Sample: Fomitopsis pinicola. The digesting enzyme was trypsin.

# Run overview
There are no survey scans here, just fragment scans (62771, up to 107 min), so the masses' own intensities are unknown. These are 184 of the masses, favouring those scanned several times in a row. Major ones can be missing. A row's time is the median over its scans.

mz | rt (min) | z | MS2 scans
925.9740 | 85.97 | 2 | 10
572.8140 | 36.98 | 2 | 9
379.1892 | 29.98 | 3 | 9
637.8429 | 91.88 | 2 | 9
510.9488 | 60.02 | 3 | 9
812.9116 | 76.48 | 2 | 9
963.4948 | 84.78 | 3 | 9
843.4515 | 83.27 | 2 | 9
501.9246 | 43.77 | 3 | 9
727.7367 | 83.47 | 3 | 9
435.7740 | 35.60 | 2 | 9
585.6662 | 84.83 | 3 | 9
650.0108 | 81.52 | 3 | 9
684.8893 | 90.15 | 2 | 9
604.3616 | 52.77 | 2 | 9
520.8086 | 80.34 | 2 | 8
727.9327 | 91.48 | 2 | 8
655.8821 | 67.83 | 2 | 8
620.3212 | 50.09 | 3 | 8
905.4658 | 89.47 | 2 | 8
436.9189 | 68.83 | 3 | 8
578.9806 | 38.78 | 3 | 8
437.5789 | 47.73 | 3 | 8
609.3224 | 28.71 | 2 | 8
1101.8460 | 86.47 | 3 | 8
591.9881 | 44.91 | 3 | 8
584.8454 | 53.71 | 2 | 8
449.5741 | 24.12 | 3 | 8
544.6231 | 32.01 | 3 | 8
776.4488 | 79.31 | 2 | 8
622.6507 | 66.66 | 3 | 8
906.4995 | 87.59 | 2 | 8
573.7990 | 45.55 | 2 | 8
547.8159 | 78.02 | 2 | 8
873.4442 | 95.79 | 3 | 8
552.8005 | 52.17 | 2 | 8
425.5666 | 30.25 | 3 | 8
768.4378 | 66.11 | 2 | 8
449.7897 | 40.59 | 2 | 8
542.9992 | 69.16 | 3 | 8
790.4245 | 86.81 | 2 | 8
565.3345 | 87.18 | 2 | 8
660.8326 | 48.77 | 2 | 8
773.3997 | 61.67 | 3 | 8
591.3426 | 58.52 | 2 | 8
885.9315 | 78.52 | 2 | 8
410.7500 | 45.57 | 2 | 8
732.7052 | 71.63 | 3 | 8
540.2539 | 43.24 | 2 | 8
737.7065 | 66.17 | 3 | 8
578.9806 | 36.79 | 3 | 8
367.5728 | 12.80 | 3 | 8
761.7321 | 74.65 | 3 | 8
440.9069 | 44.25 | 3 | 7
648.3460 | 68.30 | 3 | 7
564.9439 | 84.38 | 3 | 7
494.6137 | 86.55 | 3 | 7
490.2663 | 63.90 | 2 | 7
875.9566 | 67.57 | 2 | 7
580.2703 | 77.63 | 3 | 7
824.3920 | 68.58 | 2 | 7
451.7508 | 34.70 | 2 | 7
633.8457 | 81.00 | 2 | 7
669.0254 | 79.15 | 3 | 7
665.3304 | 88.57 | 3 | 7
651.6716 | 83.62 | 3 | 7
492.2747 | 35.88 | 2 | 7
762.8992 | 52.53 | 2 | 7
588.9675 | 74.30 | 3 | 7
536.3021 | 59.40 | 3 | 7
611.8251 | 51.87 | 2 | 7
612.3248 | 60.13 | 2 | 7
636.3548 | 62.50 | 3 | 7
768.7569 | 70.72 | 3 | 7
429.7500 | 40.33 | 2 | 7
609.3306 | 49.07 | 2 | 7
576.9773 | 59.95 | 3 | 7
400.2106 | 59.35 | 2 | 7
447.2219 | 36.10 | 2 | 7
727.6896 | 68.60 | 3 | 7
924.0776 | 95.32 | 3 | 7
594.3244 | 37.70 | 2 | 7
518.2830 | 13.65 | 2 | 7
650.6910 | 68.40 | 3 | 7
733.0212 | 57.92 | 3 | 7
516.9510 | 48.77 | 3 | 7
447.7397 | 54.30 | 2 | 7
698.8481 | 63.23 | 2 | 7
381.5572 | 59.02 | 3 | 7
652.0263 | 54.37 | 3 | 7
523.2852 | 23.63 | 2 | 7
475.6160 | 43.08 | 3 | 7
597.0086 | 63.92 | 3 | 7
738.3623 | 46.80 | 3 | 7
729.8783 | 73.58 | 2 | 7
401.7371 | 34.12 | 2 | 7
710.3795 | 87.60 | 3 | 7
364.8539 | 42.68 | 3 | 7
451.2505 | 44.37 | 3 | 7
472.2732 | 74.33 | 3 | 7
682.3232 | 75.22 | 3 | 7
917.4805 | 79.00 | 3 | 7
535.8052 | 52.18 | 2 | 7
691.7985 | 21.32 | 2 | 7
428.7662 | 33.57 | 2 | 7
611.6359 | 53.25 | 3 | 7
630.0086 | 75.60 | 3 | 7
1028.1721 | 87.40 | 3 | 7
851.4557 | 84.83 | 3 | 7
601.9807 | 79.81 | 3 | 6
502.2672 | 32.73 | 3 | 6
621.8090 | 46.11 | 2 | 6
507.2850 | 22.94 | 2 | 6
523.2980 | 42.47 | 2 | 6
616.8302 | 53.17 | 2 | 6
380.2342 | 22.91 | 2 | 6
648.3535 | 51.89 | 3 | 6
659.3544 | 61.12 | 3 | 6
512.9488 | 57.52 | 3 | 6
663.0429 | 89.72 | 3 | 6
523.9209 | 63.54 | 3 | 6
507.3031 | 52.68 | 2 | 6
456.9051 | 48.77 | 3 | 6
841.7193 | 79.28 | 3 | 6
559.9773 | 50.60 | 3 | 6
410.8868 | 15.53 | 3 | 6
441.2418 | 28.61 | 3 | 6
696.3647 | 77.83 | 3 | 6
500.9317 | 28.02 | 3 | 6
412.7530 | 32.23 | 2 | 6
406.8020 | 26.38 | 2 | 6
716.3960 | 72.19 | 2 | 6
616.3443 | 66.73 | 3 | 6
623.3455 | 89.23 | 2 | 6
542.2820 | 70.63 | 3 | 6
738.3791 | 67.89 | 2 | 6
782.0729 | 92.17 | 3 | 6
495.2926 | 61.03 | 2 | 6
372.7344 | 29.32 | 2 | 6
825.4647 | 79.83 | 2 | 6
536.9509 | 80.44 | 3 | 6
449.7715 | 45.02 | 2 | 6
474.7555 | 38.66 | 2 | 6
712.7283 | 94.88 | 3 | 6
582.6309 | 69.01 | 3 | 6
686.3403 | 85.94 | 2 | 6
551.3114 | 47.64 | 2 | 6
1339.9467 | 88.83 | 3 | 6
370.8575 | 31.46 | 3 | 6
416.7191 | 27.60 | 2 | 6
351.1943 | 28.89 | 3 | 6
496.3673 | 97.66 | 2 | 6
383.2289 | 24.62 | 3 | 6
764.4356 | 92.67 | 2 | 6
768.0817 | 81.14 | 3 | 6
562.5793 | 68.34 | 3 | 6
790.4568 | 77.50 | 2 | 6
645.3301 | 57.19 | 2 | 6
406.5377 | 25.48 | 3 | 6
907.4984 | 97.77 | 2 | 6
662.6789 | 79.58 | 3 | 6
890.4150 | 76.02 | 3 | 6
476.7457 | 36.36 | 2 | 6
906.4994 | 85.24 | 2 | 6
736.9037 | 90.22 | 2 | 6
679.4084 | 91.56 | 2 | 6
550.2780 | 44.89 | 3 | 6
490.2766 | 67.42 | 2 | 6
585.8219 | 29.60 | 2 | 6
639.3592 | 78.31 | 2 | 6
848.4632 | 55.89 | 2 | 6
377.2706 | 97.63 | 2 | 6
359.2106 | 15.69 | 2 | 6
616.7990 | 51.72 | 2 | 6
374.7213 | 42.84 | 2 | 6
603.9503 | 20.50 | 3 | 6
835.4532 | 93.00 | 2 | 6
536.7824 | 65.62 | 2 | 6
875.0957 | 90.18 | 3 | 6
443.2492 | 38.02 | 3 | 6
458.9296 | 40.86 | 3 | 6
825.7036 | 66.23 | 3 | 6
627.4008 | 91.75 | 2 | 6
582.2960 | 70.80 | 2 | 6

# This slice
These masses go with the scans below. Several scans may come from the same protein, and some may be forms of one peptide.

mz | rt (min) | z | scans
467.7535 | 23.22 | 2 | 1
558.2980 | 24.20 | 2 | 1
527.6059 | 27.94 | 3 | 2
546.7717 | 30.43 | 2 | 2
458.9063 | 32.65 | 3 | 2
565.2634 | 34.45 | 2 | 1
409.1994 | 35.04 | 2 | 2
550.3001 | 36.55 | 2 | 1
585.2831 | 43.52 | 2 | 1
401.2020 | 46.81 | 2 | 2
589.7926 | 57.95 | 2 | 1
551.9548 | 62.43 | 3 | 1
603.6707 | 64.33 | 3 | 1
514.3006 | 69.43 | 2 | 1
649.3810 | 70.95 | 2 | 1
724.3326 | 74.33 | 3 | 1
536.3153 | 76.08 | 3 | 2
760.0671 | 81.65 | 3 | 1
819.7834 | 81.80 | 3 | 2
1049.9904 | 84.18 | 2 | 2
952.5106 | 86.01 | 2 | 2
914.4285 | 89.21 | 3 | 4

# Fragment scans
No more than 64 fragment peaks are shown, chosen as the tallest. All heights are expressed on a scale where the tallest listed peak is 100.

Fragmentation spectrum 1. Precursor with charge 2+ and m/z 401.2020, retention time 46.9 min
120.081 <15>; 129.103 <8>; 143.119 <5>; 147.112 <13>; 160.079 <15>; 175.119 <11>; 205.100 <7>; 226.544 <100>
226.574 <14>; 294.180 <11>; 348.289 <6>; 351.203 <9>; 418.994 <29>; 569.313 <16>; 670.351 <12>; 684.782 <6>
Assignment: MTAFGFK
Chance of being right: 99%
Close rivals: none
Protein: NAD-binding protein (FOMPIDRAFT_76463, S8FUQ4, Fomitopsis schrenkii)
Fragment matches: 569.313 = y5, 120.081 = F immonium, 147.112 = y1, 670.351 = y6, 294.180 = y2, 351.203 = y3, 129.103 = y1-H2O, 205.100 = a2

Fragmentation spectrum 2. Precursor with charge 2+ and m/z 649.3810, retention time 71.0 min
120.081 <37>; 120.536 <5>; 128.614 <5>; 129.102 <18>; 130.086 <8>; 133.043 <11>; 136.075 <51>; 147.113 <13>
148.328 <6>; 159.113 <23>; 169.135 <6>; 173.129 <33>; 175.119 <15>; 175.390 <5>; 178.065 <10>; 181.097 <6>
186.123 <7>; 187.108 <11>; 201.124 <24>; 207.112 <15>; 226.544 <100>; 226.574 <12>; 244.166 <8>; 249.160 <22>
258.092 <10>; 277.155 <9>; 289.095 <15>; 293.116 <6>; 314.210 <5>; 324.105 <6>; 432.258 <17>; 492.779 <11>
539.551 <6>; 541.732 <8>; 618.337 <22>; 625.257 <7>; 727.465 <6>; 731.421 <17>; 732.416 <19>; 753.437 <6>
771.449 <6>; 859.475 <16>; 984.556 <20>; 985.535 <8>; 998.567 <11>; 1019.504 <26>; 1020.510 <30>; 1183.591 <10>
Assignment: SILPC(+57.02)TPLAVVK
Chance of being right: 65%
Close rivals: other (35%)
Protein: NAD(P)-binding protein (DAEQUDRAFT_763728, A0A165S3T4, Daedalea quercina), if the peptide is right
Fragment matches: 173.129 = a2, 201.124 = b2, 984.556 = y9, 129.102 = y1-H2O, 147.113 = y1, 492.779 = y9²⁺, 133.043 = C(cam) immonium, 130.086 = y1-NH3, 727.465 = y7, 314.210 = b3
Probable second peptide in the scan: IYC(+57.02)QLWSLGR [z=2] - 175.119 = y1, 277.155 = b2, 432.258 = y4, 618.337 = y5, 731.421 = y6, 859.475 = y7, 1019.504 = y8

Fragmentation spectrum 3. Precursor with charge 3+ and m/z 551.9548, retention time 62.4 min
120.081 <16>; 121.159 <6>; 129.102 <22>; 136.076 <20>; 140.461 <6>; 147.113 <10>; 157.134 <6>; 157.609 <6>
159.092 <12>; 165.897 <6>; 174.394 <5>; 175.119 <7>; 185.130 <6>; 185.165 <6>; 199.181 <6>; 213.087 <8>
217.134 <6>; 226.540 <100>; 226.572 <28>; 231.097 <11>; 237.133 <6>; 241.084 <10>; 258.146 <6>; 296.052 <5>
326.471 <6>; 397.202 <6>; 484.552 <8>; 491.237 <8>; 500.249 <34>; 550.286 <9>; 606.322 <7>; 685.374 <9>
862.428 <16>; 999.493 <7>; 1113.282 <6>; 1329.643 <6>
Assignment: EEALLVHSEALWEK
Chance of being right: 90%
Close rivals: none
Protein: histone deacetylase (FOMPIDRAFT_1146984, S8FND2, Fomitopsis schrenkii)
Fragment matches: 500.249 = y8²⁺, 129.102 = y1-H2O, 862.428 = y7, 159.092 = W immonium, 231.097 = a2, 241.084 = b2-H2O, 147.113 = y1, 491.237 = y8-H2O²⁺, 999.493 = y8, 606.322 = y10²⁺, 258.146 = y2-H2O

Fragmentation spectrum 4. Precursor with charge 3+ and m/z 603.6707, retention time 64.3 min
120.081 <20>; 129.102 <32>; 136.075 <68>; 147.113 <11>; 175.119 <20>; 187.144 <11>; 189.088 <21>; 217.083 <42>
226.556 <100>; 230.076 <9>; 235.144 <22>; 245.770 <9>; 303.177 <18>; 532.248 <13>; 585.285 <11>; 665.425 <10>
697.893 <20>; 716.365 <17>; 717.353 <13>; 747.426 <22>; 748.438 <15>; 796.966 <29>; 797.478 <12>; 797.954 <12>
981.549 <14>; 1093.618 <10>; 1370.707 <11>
Assignment: SEVVGRPLAALLANDGAR
Chance of being right: 90%
Close rivals: none
Protein: NAD(P)-binding protein (DAEQUDRAFT_763728, A0A165S3T4, Daedalea quercina)
Fragment matches: 217.083 = b2, 796.966 = y16²⁺, 747.426 = y15²⁺, 189.088 = a2, 697.893 = y14²⁺, 175.119 = y1, 303.177 = y3, 716.365 = y7, 532.248 = y5, 585.285 = y6-H2O, 1093.618 = b11

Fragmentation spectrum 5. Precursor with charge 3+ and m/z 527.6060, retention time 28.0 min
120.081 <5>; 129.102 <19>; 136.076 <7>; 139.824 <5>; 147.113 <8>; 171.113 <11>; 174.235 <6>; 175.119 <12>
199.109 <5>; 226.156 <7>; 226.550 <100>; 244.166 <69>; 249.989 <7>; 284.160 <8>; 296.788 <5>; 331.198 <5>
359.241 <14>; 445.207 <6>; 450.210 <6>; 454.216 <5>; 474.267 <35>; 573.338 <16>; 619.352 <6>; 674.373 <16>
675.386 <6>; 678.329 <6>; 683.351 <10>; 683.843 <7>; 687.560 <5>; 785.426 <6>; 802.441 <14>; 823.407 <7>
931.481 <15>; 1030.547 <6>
Assignment: TPQSHVEQTVDLAR
Chance of being right: 99%
Close rivals: none
Protein: NAD-binding protein (FOMPIDRAFT_153578, S8FIU1, Fomitopsis schrenkii)
Fragment matches: 474.267 = y4, 573.338 = y5, 674.373 = y6, 931.481 = y8, 359.241 = y3, 802.441 = y7, 175.119 = y1, 171.113 = a2, 683.351 = y12-NH3²⁺, 785.426 = y7-NH3, 445.207 = b8-H2O²⁺, 1030.547 = y9, 450.210 = int. PQSH, 454.216 = b8²⁺, 199.109 = b2

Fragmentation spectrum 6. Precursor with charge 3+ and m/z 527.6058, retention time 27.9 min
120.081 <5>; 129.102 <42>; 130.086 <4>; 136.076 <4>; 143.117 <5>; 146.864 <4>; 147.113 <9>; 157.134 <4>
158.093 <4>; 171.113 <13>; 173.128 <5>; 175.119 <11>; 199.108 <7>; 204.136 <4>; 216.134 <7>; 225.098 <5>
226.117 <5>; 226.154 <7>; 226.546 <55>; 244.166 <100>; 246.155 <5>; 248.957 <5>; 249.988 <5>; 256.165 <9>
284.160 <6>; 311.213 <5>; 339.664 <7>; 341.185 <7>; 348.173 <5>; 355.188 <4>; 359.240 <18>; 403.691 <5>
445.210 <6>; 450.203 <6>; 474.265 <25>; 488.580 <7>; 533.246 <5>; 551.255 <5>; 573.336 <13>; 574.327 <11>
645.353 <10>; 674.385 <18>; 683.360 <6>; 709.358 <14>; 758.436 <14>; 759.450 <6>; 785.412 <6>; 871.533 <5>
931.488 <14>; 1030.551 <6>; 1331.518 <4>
The same precursor as scan 5 and at about the same time. Shared peaks include that scan's b2, y1, y3, y4, y5, y6, y8 and y9.
Assignment: TPQSHVEQTVDLAR
Chance of being right: 99%
Close rivals: none
Protein: NAD-binding protein (FOMPIDRAFT_153578, S8FIU1, Fomitopsis schrenkii)
Fragment matches: 474.265 = y4, 674.385 = y6, 359.240 = y3, 931.488 = y8, 171.113 = a2, 573.336 = y5, 175.119 = y1, 199.108 = b2, 445.210 = b8-H2O²⁺, 785.412 = y7-NH3, 1030.551 = y9, 551.255 = b5, 246.155 = y2, 533.246 = b5-H2O, 158.093 = y1-NH3

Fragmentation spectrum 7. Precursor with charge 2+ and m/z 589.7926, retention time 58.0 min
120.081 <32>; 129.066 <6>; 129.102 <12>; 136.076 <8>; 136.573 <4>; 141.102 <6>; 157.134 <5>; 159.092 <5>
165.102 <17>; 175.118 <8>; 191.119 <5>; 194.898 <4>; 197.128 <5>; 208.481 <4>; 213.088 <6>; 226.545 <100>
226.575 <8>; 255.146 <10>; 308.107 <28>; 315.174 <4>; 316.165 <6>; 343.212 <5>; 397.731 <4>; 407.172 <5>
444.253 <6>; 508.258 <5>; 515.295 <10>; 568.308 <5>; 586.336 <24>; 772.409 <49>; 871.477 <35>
Assignment: FC(+57.02)VWAATAPR
Chance of being right: 99%
Close rivals: none
Protein: NAD-binding protein (FOMPIDRAFT_153578, S8FIU1, Fomitopsis schrenkii)
Fragment matches: 772.409 = y7, 871.477 = y8, 120.081 = F immonium, 308.107 = b2, 586.336 = y6, 255.146 = y2-NH3, 515.295 = y5, 175.118 = y1, 444.253 = y4, 159.092 = W immonium, 343.212 = y3, 407.172 = b3

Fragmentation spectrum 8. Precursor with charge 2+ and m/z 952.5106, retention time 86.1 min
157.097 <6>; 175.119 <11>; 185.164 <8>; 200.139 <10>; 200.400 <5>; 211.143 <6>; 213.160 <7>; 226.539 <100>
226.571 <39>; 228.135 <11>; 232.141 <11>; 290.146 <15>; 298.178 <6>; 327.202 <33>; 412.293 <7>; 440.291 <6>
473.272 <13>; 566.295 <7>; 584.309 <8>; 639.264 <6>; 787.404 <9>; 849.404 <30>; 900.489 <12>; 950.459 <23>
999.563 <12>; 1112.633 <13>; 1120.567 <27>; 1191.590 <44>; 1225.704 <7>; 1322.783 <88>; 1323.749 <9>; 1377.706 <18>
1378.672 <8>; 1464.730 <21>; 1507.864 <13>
Assignment: VINISSVAGLTPIAYDDR
Chance of being right: 99%
Close rivals: none
Protein: NAD-binding protein (FOMPIDRAFT_76463, S8FUQ4, Fomitopsis schrenkii)
Fragment matches: 1191.590 = y11, 327.202 = b3, 849.404 = y7, 1120.567 = y10, 950.459 = y8, 1464.730 = y14, 1377.706 = y13, 290.146 = y2, 175.119 = y1, 228.135 = int. VAG, 185.164 = a2, 213.160 = b2, 412.293 = a4, 639.264 = y5, 440.291 = b4

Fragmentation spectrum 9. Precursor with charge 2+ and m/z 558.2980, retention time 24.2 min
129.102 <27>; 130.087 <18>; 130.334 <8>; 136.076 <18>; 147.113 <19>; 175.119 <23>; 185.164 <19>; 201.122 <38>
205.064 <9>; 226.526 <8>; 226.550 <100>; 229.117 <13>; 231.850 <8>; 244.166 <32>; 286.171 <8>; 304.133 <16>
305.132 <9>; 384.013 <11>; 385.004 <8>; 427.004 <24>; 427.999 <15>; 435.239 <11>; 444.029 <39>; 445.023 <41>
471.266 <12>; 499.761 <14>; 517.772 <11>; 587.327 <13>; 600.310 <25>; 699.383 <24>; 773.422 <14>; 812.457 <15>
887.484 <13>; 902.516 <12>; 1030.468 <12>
Assignment: VGM(+15.99)IVEGAPAR
Chance of being right: 99%
Close rivals: none
Protein: Aminomethyltransferase (FOMPIDRAFT_1026007, S8F7U3, Fomitopsis schrenkii)
Fragment matches: 129.102 = a2, 600.310 = y6, 699.383 = y7, 175.119 = y1, 304.133 = b3, 812.457 = y8, 499.761 = y10-H2O²⁺, 471.266 = y5

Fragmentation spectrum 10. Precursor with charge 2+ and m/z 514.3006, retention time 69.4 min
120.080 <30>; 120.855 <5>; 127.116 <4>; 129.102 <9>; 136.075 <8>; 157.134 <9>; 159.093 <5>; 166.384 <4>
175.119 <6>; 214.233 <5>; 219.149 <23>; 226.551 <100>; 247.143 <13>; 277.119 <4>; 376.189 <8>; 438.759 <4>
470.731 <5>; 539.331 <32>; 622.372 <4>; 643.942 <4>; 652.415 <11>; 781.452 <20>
Assignment: VFEIPLGPR
Chance of being right: 99%
Close rivals: none
Protein: N-acetyltransferase domain-containing protein (FOMPIDRAFT_1051978, S8DXY6, Fomitopsis schrenkii)
Fragment matches: 539.331 = y5, 120.080 = F immonium, 219.149 = a2, 781.452 = y7, 247.143 = b2, 652.415 = y6, 376.189 = b3, 175.119 = y1, 277.119 = int. FE

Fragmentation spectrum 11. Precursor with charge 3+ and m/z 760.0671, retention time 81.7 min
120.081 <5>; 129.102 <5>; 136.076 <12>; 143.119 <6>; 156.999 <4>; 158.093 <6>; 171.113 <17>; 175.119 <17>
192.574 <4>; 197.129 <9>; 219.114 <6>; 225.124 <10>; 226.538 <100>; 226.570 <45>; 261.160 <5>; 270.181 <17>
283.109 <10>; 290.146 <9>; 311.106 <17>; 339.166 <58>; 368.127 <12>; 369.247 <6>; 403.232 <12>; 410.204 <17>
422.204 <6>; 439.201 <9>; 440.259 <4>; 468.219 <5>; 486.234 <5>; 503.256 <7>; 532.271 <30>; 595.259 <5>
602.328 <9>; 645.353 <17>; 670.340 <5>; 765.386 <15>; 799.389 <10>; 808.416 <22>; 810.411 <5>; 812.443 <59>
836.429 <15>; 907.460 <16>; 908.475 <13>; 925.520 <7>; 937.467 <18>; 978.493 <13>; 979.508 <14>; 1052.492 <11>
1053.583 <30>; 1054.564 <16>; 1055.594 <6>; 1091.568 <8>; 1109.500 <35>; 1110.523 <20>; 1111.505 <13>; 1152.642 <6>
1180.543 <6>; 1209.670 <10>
Assignment: VAVVTGGGSGIGTMIAAAYVQNGGK
Chance of being right: 90%
Close rivals: none
Protein: NAD-binding protein (FOMPIDRAFT_76463, S8FUQ4, Fomitopsis schrenkii)
Fragment matches: 171.113 = b2, 410.204 = y8-NH3²⁺, 270.181 = b3, 907.460 = y9, 1054.564 = y23²⁺, 836.429 = y8, 765.386 = y7, 978.493 = y10, 136.076 = Y immonium, 602.328 = y6, 1091.568 = y11, 503.256 = y5, 143.119 = a2, 369.247 = b4, 810.411 = y17-H2O²⁺, 486.234 = y5-NH3, 261.160 = y3, 129.102 = y1-H2O, 670.340 = y22³⁺
Probable second peptide in the scan: M(+15.99)YGVGAIPWSPLGR [z=2] - 175.119 = y1, 311.106 = b2, 368.127 = b3, 812.443 = y7, 925.520 = y8, 1053.583 = y10, 1209.670 = y12

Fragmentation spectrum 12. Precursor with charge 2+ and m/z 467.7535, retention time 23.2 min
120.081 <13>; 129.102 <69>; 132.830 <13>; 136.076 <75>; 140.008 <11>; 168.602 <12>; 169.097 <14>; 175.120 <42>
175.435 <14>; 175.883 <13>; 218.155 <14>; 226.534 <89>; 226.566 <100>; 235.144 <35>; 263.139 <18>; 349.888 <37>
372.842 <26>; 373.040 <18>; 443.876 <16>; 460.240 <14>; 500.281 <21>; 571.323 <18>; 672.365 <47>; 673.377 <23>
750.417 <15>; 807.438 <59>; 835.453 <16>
Assignment: VYTAPEVR
Chance of being right: 99%
Close rivals: none
Protein: N-acetyltransferase domain-containing protein (FOMPIDRAFT_1051978, S8DXY6, Fomitopsis schrenkii)
Fragment matches: 136.076 = Y immonium, 672.365 = y6, 175.120 = y1, 235.144 = a2, 500.281 = y4, 571.323 = y5, 263.139 = b2

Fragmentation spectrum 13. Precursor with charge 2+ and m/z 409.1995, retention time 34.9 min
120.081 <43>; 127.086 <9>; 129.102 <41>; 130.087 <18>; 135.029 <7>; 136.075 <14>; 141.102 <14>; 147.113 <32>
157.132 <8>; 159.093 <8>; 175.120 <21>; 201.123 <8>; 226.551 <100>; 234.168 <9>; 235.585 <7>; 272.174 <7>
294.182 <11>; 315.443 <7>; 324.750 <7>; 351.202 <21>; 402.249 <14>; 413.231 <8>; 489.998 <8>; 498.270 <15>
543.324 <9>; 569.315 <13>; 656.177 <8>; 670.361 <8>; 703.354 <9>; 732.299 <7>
Relative to scan 1, this peptide measures about 16.00 Da heavier. Recurring here: scan 1's y1, y2, y3, y5 and y6.
Assignment: M(+15.99)TAFGFK
Chance of being right: 99%
Close rivals: none
Protein: NAD-binding protein (FOMPIDRAFT_76463, S8FUQ4, Fomitopsis schrenkii)
Fragment matches: 120.081 = F immonium, 129.102 = y1-H2O, 147.113 = y1, 351.202 = y3, 130.087 = y1-NH3, 498.270 = y4, 569.315 = y5, 294.182 = y2, 670.361 = y6

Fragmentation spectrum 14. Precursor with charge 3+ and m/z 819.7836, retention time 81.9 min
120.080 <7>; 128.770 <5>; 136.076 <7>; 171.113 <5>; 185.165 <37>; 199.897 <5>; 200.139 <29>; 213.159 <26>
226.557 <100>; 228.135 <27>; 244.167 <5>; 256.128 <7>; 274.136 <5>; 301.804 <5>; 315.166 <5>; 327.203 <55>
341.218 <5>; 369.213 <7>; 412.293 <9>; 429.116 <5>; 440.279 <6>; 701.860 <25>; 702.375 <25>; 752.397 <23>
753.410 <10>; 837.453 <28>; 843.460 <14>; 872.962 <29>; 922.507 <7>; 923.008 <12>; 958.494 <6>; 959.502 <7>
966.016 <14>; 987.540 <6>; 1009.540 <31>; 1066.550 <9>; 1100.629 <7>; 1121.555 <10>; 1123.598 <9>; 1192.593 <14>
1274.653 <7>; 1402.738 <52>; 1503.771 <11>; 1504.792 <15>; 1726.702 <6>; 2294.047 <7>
Against scan 8, this peptide measures about 553.32 Da heavier. Recurring here: that scan's b2, b3 and b4. Shifted by that mass: that scan's y2 to 843.460 (y8 here), y5 to 1192.593 (y11 here), y7 to 1402.738 (y13 here), y8 to 1503.771 (y14 here).
Assignment: VINISSVAGLTPIAYDDRLTGGPK
Chance of being right: 99%
Close rivals: none
Protein: NAD-binding protein (FOMPIDRAFT_76463, S8FUQ4, Fomitopsis schrenkii)
Fragment matches: 327.203 = b3, 1402.738 = y13, 185.165 = a2, 1009.540 = y20²⁺, 872.962 = y17²⁺, 200.139 = int. IN-CO, 837.453 = y16²⁺, 228.135 = int. IN, 213.159 = b2, 701.860 = y13²⁺, 752.397 = y14²⁺, 966.016 = y19²⁺, 1192.593 = y11, 843.460 = y8, 923.008 = y18²⁺ 13C, 1503.771 = y14, 1121.555 = y10, 412.293 = a4, 369.213 = int. GLTP, 136.076 = Y immonium, 922.507 = y18²⁺, 958.494 = y9, 440.279 = b4, 244.167 = y2, 341.218 = int. INI, 315.166 = int. NIS, 171.113 = int. VA

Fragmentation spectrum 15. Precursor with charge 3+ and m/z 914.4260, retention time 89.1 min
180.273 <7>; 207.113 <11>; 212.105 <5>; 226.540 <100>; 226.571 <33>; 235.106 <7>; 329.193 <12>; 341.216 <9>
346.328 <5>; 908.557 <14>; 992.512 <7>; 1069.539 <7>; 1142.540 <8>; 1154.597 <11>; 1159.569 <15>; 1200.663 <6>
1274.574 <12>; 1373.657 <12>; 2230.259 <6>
Assignment: unknown

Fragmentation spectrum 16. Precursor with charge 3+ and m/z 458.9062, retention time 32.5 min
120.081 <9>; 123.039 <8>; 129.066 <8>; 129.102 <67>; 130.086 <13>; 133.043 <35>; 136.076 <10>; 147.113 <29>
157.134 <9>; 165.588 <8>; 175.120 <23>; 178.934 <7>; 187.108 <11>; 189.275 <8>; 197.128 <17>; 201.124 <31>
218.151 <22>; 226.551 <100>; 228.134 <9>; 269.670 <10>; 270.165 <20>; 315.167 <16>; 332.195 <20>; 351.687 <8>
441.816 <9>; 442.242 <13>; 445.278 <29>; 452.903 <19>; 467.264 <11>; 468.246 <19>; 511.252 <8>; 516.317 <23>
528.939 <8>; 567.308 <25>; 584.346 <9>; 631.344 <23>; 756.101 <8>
Assignment: QLKDVC(+57.02)DALNAK
Chance of being right: 99%
Close rivals: none
Protein: NAD-binding protein (FOMPIDRAFT_76463, S8FUQ4, Fomitopsis schrenkii)
Fragment matches: 129.102 = y1-H2O, 133.043 = C(cam) immonium, 201.124 = y2-NH3, 147.113 = y1, 445.278 = y4, 516.317 = y5, 631.344 = y6, 218.151 = y2, 332.195 = y3, 452.903 = precursor-H2O³⁺, 468.246 = b4-NH3, 315.167 = y3-NH3, 130.086 = y1-NH3, 467.264 = b4-H2O, 584.346 = b5, 228.134 = int. LN

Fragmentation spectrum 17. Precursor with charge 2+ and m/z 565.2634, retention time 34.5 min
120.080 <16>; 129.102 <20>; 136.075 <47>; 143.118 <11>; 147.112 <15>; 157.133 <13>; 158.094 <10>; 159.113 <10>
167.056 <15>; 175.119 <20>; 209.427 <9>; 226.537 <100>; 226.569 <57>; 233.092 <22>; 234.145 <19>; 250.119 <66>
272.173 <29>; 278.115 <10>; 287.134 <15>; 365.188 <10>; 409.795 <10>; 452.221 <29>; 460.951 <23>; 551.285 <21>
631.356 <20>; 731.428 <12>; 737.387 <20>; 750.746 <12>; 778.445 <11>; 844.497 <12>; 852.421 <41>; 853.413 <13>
Assignment: NYDSVVSMSK
Chance of being right: 99%
Close rivals: none
Protein: NAD-binding protein (FOMPIDRAFT_153578, S8FIU1, Fomitopsis schrenkii)
Fragment matches: 250.119 = a2, 136.075 = Y immonium, 852.421 = y8, 452.221 = y4, 551.285 = y5, 129.102 = y1-H2O, 737.387 = y7, 234.145 = y2, 147.112 = y1, 365.188 = y3, 278.115 = b2

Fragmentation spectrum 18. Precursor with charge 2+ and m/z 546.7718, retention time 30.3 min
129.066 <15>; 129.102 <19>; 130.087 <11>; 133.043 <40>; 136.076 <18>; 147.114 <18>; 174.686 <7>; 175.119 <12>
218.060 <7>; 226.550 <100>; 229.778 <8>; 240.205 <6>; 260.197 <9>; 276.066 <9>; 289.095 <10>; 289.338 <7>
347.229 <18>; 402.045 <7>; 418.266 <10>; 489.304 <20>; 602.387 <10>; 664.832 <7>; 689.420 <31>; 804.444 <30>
Assignment: AGC(+57.02)DSLAASIK
Chance of being right: 99%
Close rivals: none
Protein: NAD-binding protein (FOMPIDRAFT_76463, S8FUQ4, Fomitopsis schrenkii)
Fragment matches: 133.043 = C(cam) immonium, 689.420 = y7, 804.444 = y8, 489.304 = y5, 129.102 = y1-H2O, 347.229 = y3, 147.114 = y1, 129.066 = b2, 130.087 = y1-NH3, 289.095 = b3, 418.266 = y4, 602.387 = y6, 260.197 = y2, 276.066 = int. C(+57.02)D, 218.060 = int. GC(+57.02)

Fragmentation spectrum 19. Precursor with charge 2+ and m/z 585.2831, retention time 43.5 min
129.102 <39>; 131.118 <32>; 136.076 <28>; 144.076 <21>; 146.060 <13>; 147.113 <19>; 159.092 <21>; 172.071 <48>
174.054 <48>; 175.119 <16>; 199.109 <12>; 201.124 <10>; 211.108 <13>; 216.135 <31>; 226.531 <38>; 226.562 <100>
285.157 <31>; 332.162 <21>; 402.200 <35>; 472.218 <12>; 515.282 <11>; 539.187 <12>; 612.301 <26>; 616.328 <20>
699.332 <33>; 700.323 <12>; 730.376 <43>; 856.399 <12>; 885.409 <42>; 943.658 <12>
Assignment: NGLWSYNTSK
Chance of being right: 99%
Close rivals: none
Protein: NAD-binding protein (FOMPIDRAFT_76463, S8FUQ4, Fomitopsis schrenkii)
Fragment matches: 172.071 = b2, 885.409 = y7, 129.102 = y1-H2O, 699.332 = y6, 285.157 = b3, 216.135 = y2-H2O, 136.076 = Y immonium, 612.301 = y5, 159.092 = W immonium, 144.076 = a2, 147.113 = y1

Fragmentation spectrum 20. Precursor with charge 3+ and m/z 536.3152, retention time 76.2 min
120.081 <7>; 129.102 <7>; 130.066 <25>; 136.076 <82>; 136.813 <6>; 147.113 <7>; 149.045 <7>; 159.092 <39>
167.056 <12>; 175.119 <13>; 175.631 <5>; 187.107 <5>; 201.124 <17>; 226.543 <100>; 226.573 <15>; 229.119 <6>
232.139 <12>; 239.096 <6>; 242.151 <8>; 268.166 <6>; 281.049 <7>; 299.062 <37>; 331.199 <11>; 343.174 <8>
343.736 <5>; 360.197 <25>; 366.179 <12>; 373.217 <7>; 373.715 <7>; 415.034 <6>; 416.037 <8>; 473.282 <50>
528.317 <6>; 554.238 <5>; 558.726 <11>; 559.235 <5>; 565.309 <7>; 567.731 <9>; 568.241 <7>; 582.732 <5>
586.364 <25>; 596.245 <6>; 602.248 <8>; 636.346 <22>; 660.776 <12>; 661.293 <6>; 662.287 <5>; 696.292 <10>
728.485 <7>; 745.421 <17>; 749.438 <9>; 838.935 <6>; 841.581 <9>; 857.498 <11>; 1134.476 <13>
Assignment: HITVNAILPGIFPSK
Chance of being right: 90%
Close rivals: none
Protein: NAD-binding protein (FOMPIDRAFT_76463, S8FUQ4, Fomitopsis schrenkii)
Fragment matches: 636.346 = b6, 745.421 = y7, 331.199 = y3, 749.438 = b7, 129.102 = y1-H2O, 120.081 = F immonium, 565.309 = b5, 373.217 = y7²⁺, 147.113 = y1

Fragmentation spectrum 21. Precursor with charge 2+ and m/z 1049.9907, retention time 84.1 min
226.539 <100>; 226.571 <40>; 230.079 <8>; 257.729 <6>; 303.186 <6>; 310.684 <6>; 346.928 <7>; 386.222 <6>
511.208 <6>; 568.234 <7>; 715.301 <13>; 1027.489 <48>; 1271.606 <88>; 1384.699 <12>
Assignment: ELGGDGGELPFPGSATFYER
Chance of being right: 60%
Close rivals: other (40%)
Protein: NAD-binding protein (FOMPIDRAFT_153578, S8FIU1, Fomitopsis schrenkii), if the peptide is right
Fragment matches: 1271.606 = y11, 1027.489 = y9, 715.301 = b8, 1384.699 = y12, 230.079 = int. GGD, 568.234 = b7-H2O, 511.208 = b6-H2O

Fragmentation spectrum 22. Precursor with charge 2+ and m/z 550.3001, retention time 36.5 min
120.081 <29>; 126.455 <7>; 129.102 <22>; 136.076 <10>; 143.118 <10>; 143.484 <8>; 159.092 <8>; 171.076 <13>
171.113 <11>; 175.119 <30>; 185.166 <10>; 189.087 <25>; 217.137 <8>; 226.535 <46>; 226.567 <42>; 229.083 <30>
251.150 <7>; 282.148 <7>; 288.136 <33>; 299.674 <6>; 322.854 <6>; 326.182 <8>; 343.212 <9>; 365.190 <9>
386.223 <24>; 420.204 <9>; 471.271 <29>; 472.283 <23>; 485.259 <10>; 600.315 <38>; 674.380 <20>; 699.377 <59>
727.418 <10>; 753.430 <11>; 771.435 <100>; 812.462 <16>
Compared with scan 9, this peptide measures about 16.00 Da lighter. Shared peaks include that scan's y1, y5, y6, y7 and y8. Moved by the same mass: that scan's b3 to 288.136.
Assignment: VGMIVEGAPAR
Chance of being right: 99%
Close rivals: none
Protein: Aminomethyltransferase (FOMPIDRAFT_1026007, S8F7U3, Fomitopsis schrenkii)
Fragment matches: 699.377 = y7, 600.315 = y6, 288.136 = b3, 175.119 = y1, 471.271 = y5, 129.102 = a2, 812.462 = y8, 343.212 = y3, 326.182 = y3-NH3

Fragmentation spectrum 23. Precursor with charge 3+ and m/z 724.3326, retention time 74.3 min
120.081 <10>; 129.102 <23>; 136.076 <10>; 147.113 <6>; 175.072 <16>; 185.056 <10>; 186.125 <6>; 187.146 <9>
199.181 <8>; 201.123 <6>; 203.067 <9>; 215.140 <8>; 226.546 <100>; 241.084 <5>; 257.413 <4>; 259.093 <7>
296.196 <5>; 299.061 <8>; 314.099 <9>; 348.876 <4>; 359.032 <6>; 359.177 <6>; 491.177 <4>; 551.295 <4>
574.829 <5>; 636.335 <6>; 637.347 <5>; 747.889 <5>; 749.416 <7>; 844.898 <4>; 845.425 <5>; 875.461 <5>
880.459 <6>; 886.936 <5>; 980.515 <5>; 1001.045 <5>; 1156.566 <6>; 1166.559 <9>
Assignment: DSEEESTKVNGDMLDNFLK
Chance of being right: 90%
Close rivals: none
Protein: NAD-binding protein (FOMPIDRAFT_153578, S8FIU1, Fomitopsis schrenkii)
Fragment matches: 129.102 = y1-H2O, 175.072 = a2, 120.081 = F immonium, 185.056 = b2-H2O, 1166.559 = y10, 203.067 = b2, 314.099 = b3-H2O, 749.416 = y6, 147.113 = y1, 636.335 = y5, 880.459 = y7, 747.889 = y13²⁺

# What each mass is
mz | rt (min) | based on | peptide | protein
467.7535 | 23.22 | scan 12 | VYTAPEVR | N-acetyltransferase domain-containing protein (S8DXY6)
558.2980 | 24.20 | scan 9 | VGM(+15.99)IVEGAPAR | Aminomethyltransferase (S8F7U3)
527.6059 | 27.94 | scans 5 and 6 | TPQSHVEQTVDLAR | NAD-binding protein (S8FIU1)
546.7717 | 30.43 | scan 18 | AGC(+57.02)DSLAASIK | NAD-binding protein (S8FUQ4)
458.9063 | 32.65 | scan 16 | QLKDVC(+57.02)DALNAK | NAD-binding protein (S8FUQ4)
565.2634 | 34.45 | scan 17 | NYDSVVSMSK | NAD-binding protein (S8FIU1)
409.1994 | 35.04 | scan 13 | M(+15.99)TAFGFK | NAD-binding protein (S8FUQ4)
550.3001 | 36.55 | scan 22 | VGMIVEGAPAR | Aminomethyltransferase (S8F7U3)
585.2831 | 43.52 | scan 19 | NGLWSYNTSK | NAD-binding protein (S8FUQ4)
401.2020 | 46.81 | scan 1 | MTAFGFK | NAD-binding protein (S8FUQ4)
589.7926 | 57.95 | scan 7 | FC(+57.02)VWAATAPR | NAD-binding protein (S8FIU1)
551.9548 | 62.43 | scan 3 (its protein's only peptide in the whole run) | EEALLVHSEALWEK | histone deacetylase (S8FND2) (rests on one peptide)
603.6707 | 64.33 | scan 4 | SEVVGRPLAALLANDGAR | NAD(P)-binding protein (A0A165S3T4)
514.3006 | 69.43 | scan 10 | VFEIPLGPR | N-acetyltransferase domain-containing protein (S8DXY6)
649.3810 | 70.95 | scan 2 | SILPC(+57.02)TPLAVVK (uncertain) | NAD(P)-binding protein (A0A165S3T4), if the peptide is right
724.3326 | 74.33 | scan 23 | DSEEESTKVNGDMLDNFLK | NAD-binding protein (S8FIU1)
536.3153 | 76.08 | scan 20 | HITVNAILPGIFPSK | NAD-binding protein (S8FUQ4)
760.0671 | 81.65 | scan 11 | VAVVTGGGSGIGTMIAAAYVQNGGK | NAD-binding protein (S8FUQ4)
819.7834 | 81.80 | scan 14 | VINISSVAGLTPIAYDDRLTGGPK | NAD-binding protein (S8FUQ4)
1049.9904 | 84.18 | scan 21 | ELGGDGGELPFPGSATFYER (uncertain) | NAD-binding protein (S8FIU1), if the peptide is right
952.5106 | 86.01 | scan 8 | VINISSVAGLTPIAYDDR | NAD-binding protein (S8FUQ4)
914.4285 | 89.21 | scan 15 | unlabelled | -

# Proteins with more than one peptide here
- Scans 1, 8, 11, 13, 14, 16, 18, 19 and 20: 8 peptides of NAD-binding protein (FOMPIDRAFT_76463, S8FUQ4, Fomitopsis schrenkii). These scans cover residues 18-42, 52-63, 79-89, 152-185 and 203-224 of its 282 residues.
- Scans 5, 6, 7, 17 and 23: 4 peptides of NAD-binding protein (FOMPIDRAFT_153578, S8FIU1, Fomitopsis schrenkii). These scans cover residues 81-99, 232-241, 308-321 and 361-370 of its 413 residues. Scan 21 may belong here too.
- Scans 10 and 12: 2 peptides of N-acetyltransferase domain-containing protein (FOMPIDRAFT_1051978, S8DXY6, Fomitopsis schrenkii). These scans cover residues 169-176 and 192-200 of its 249 residues.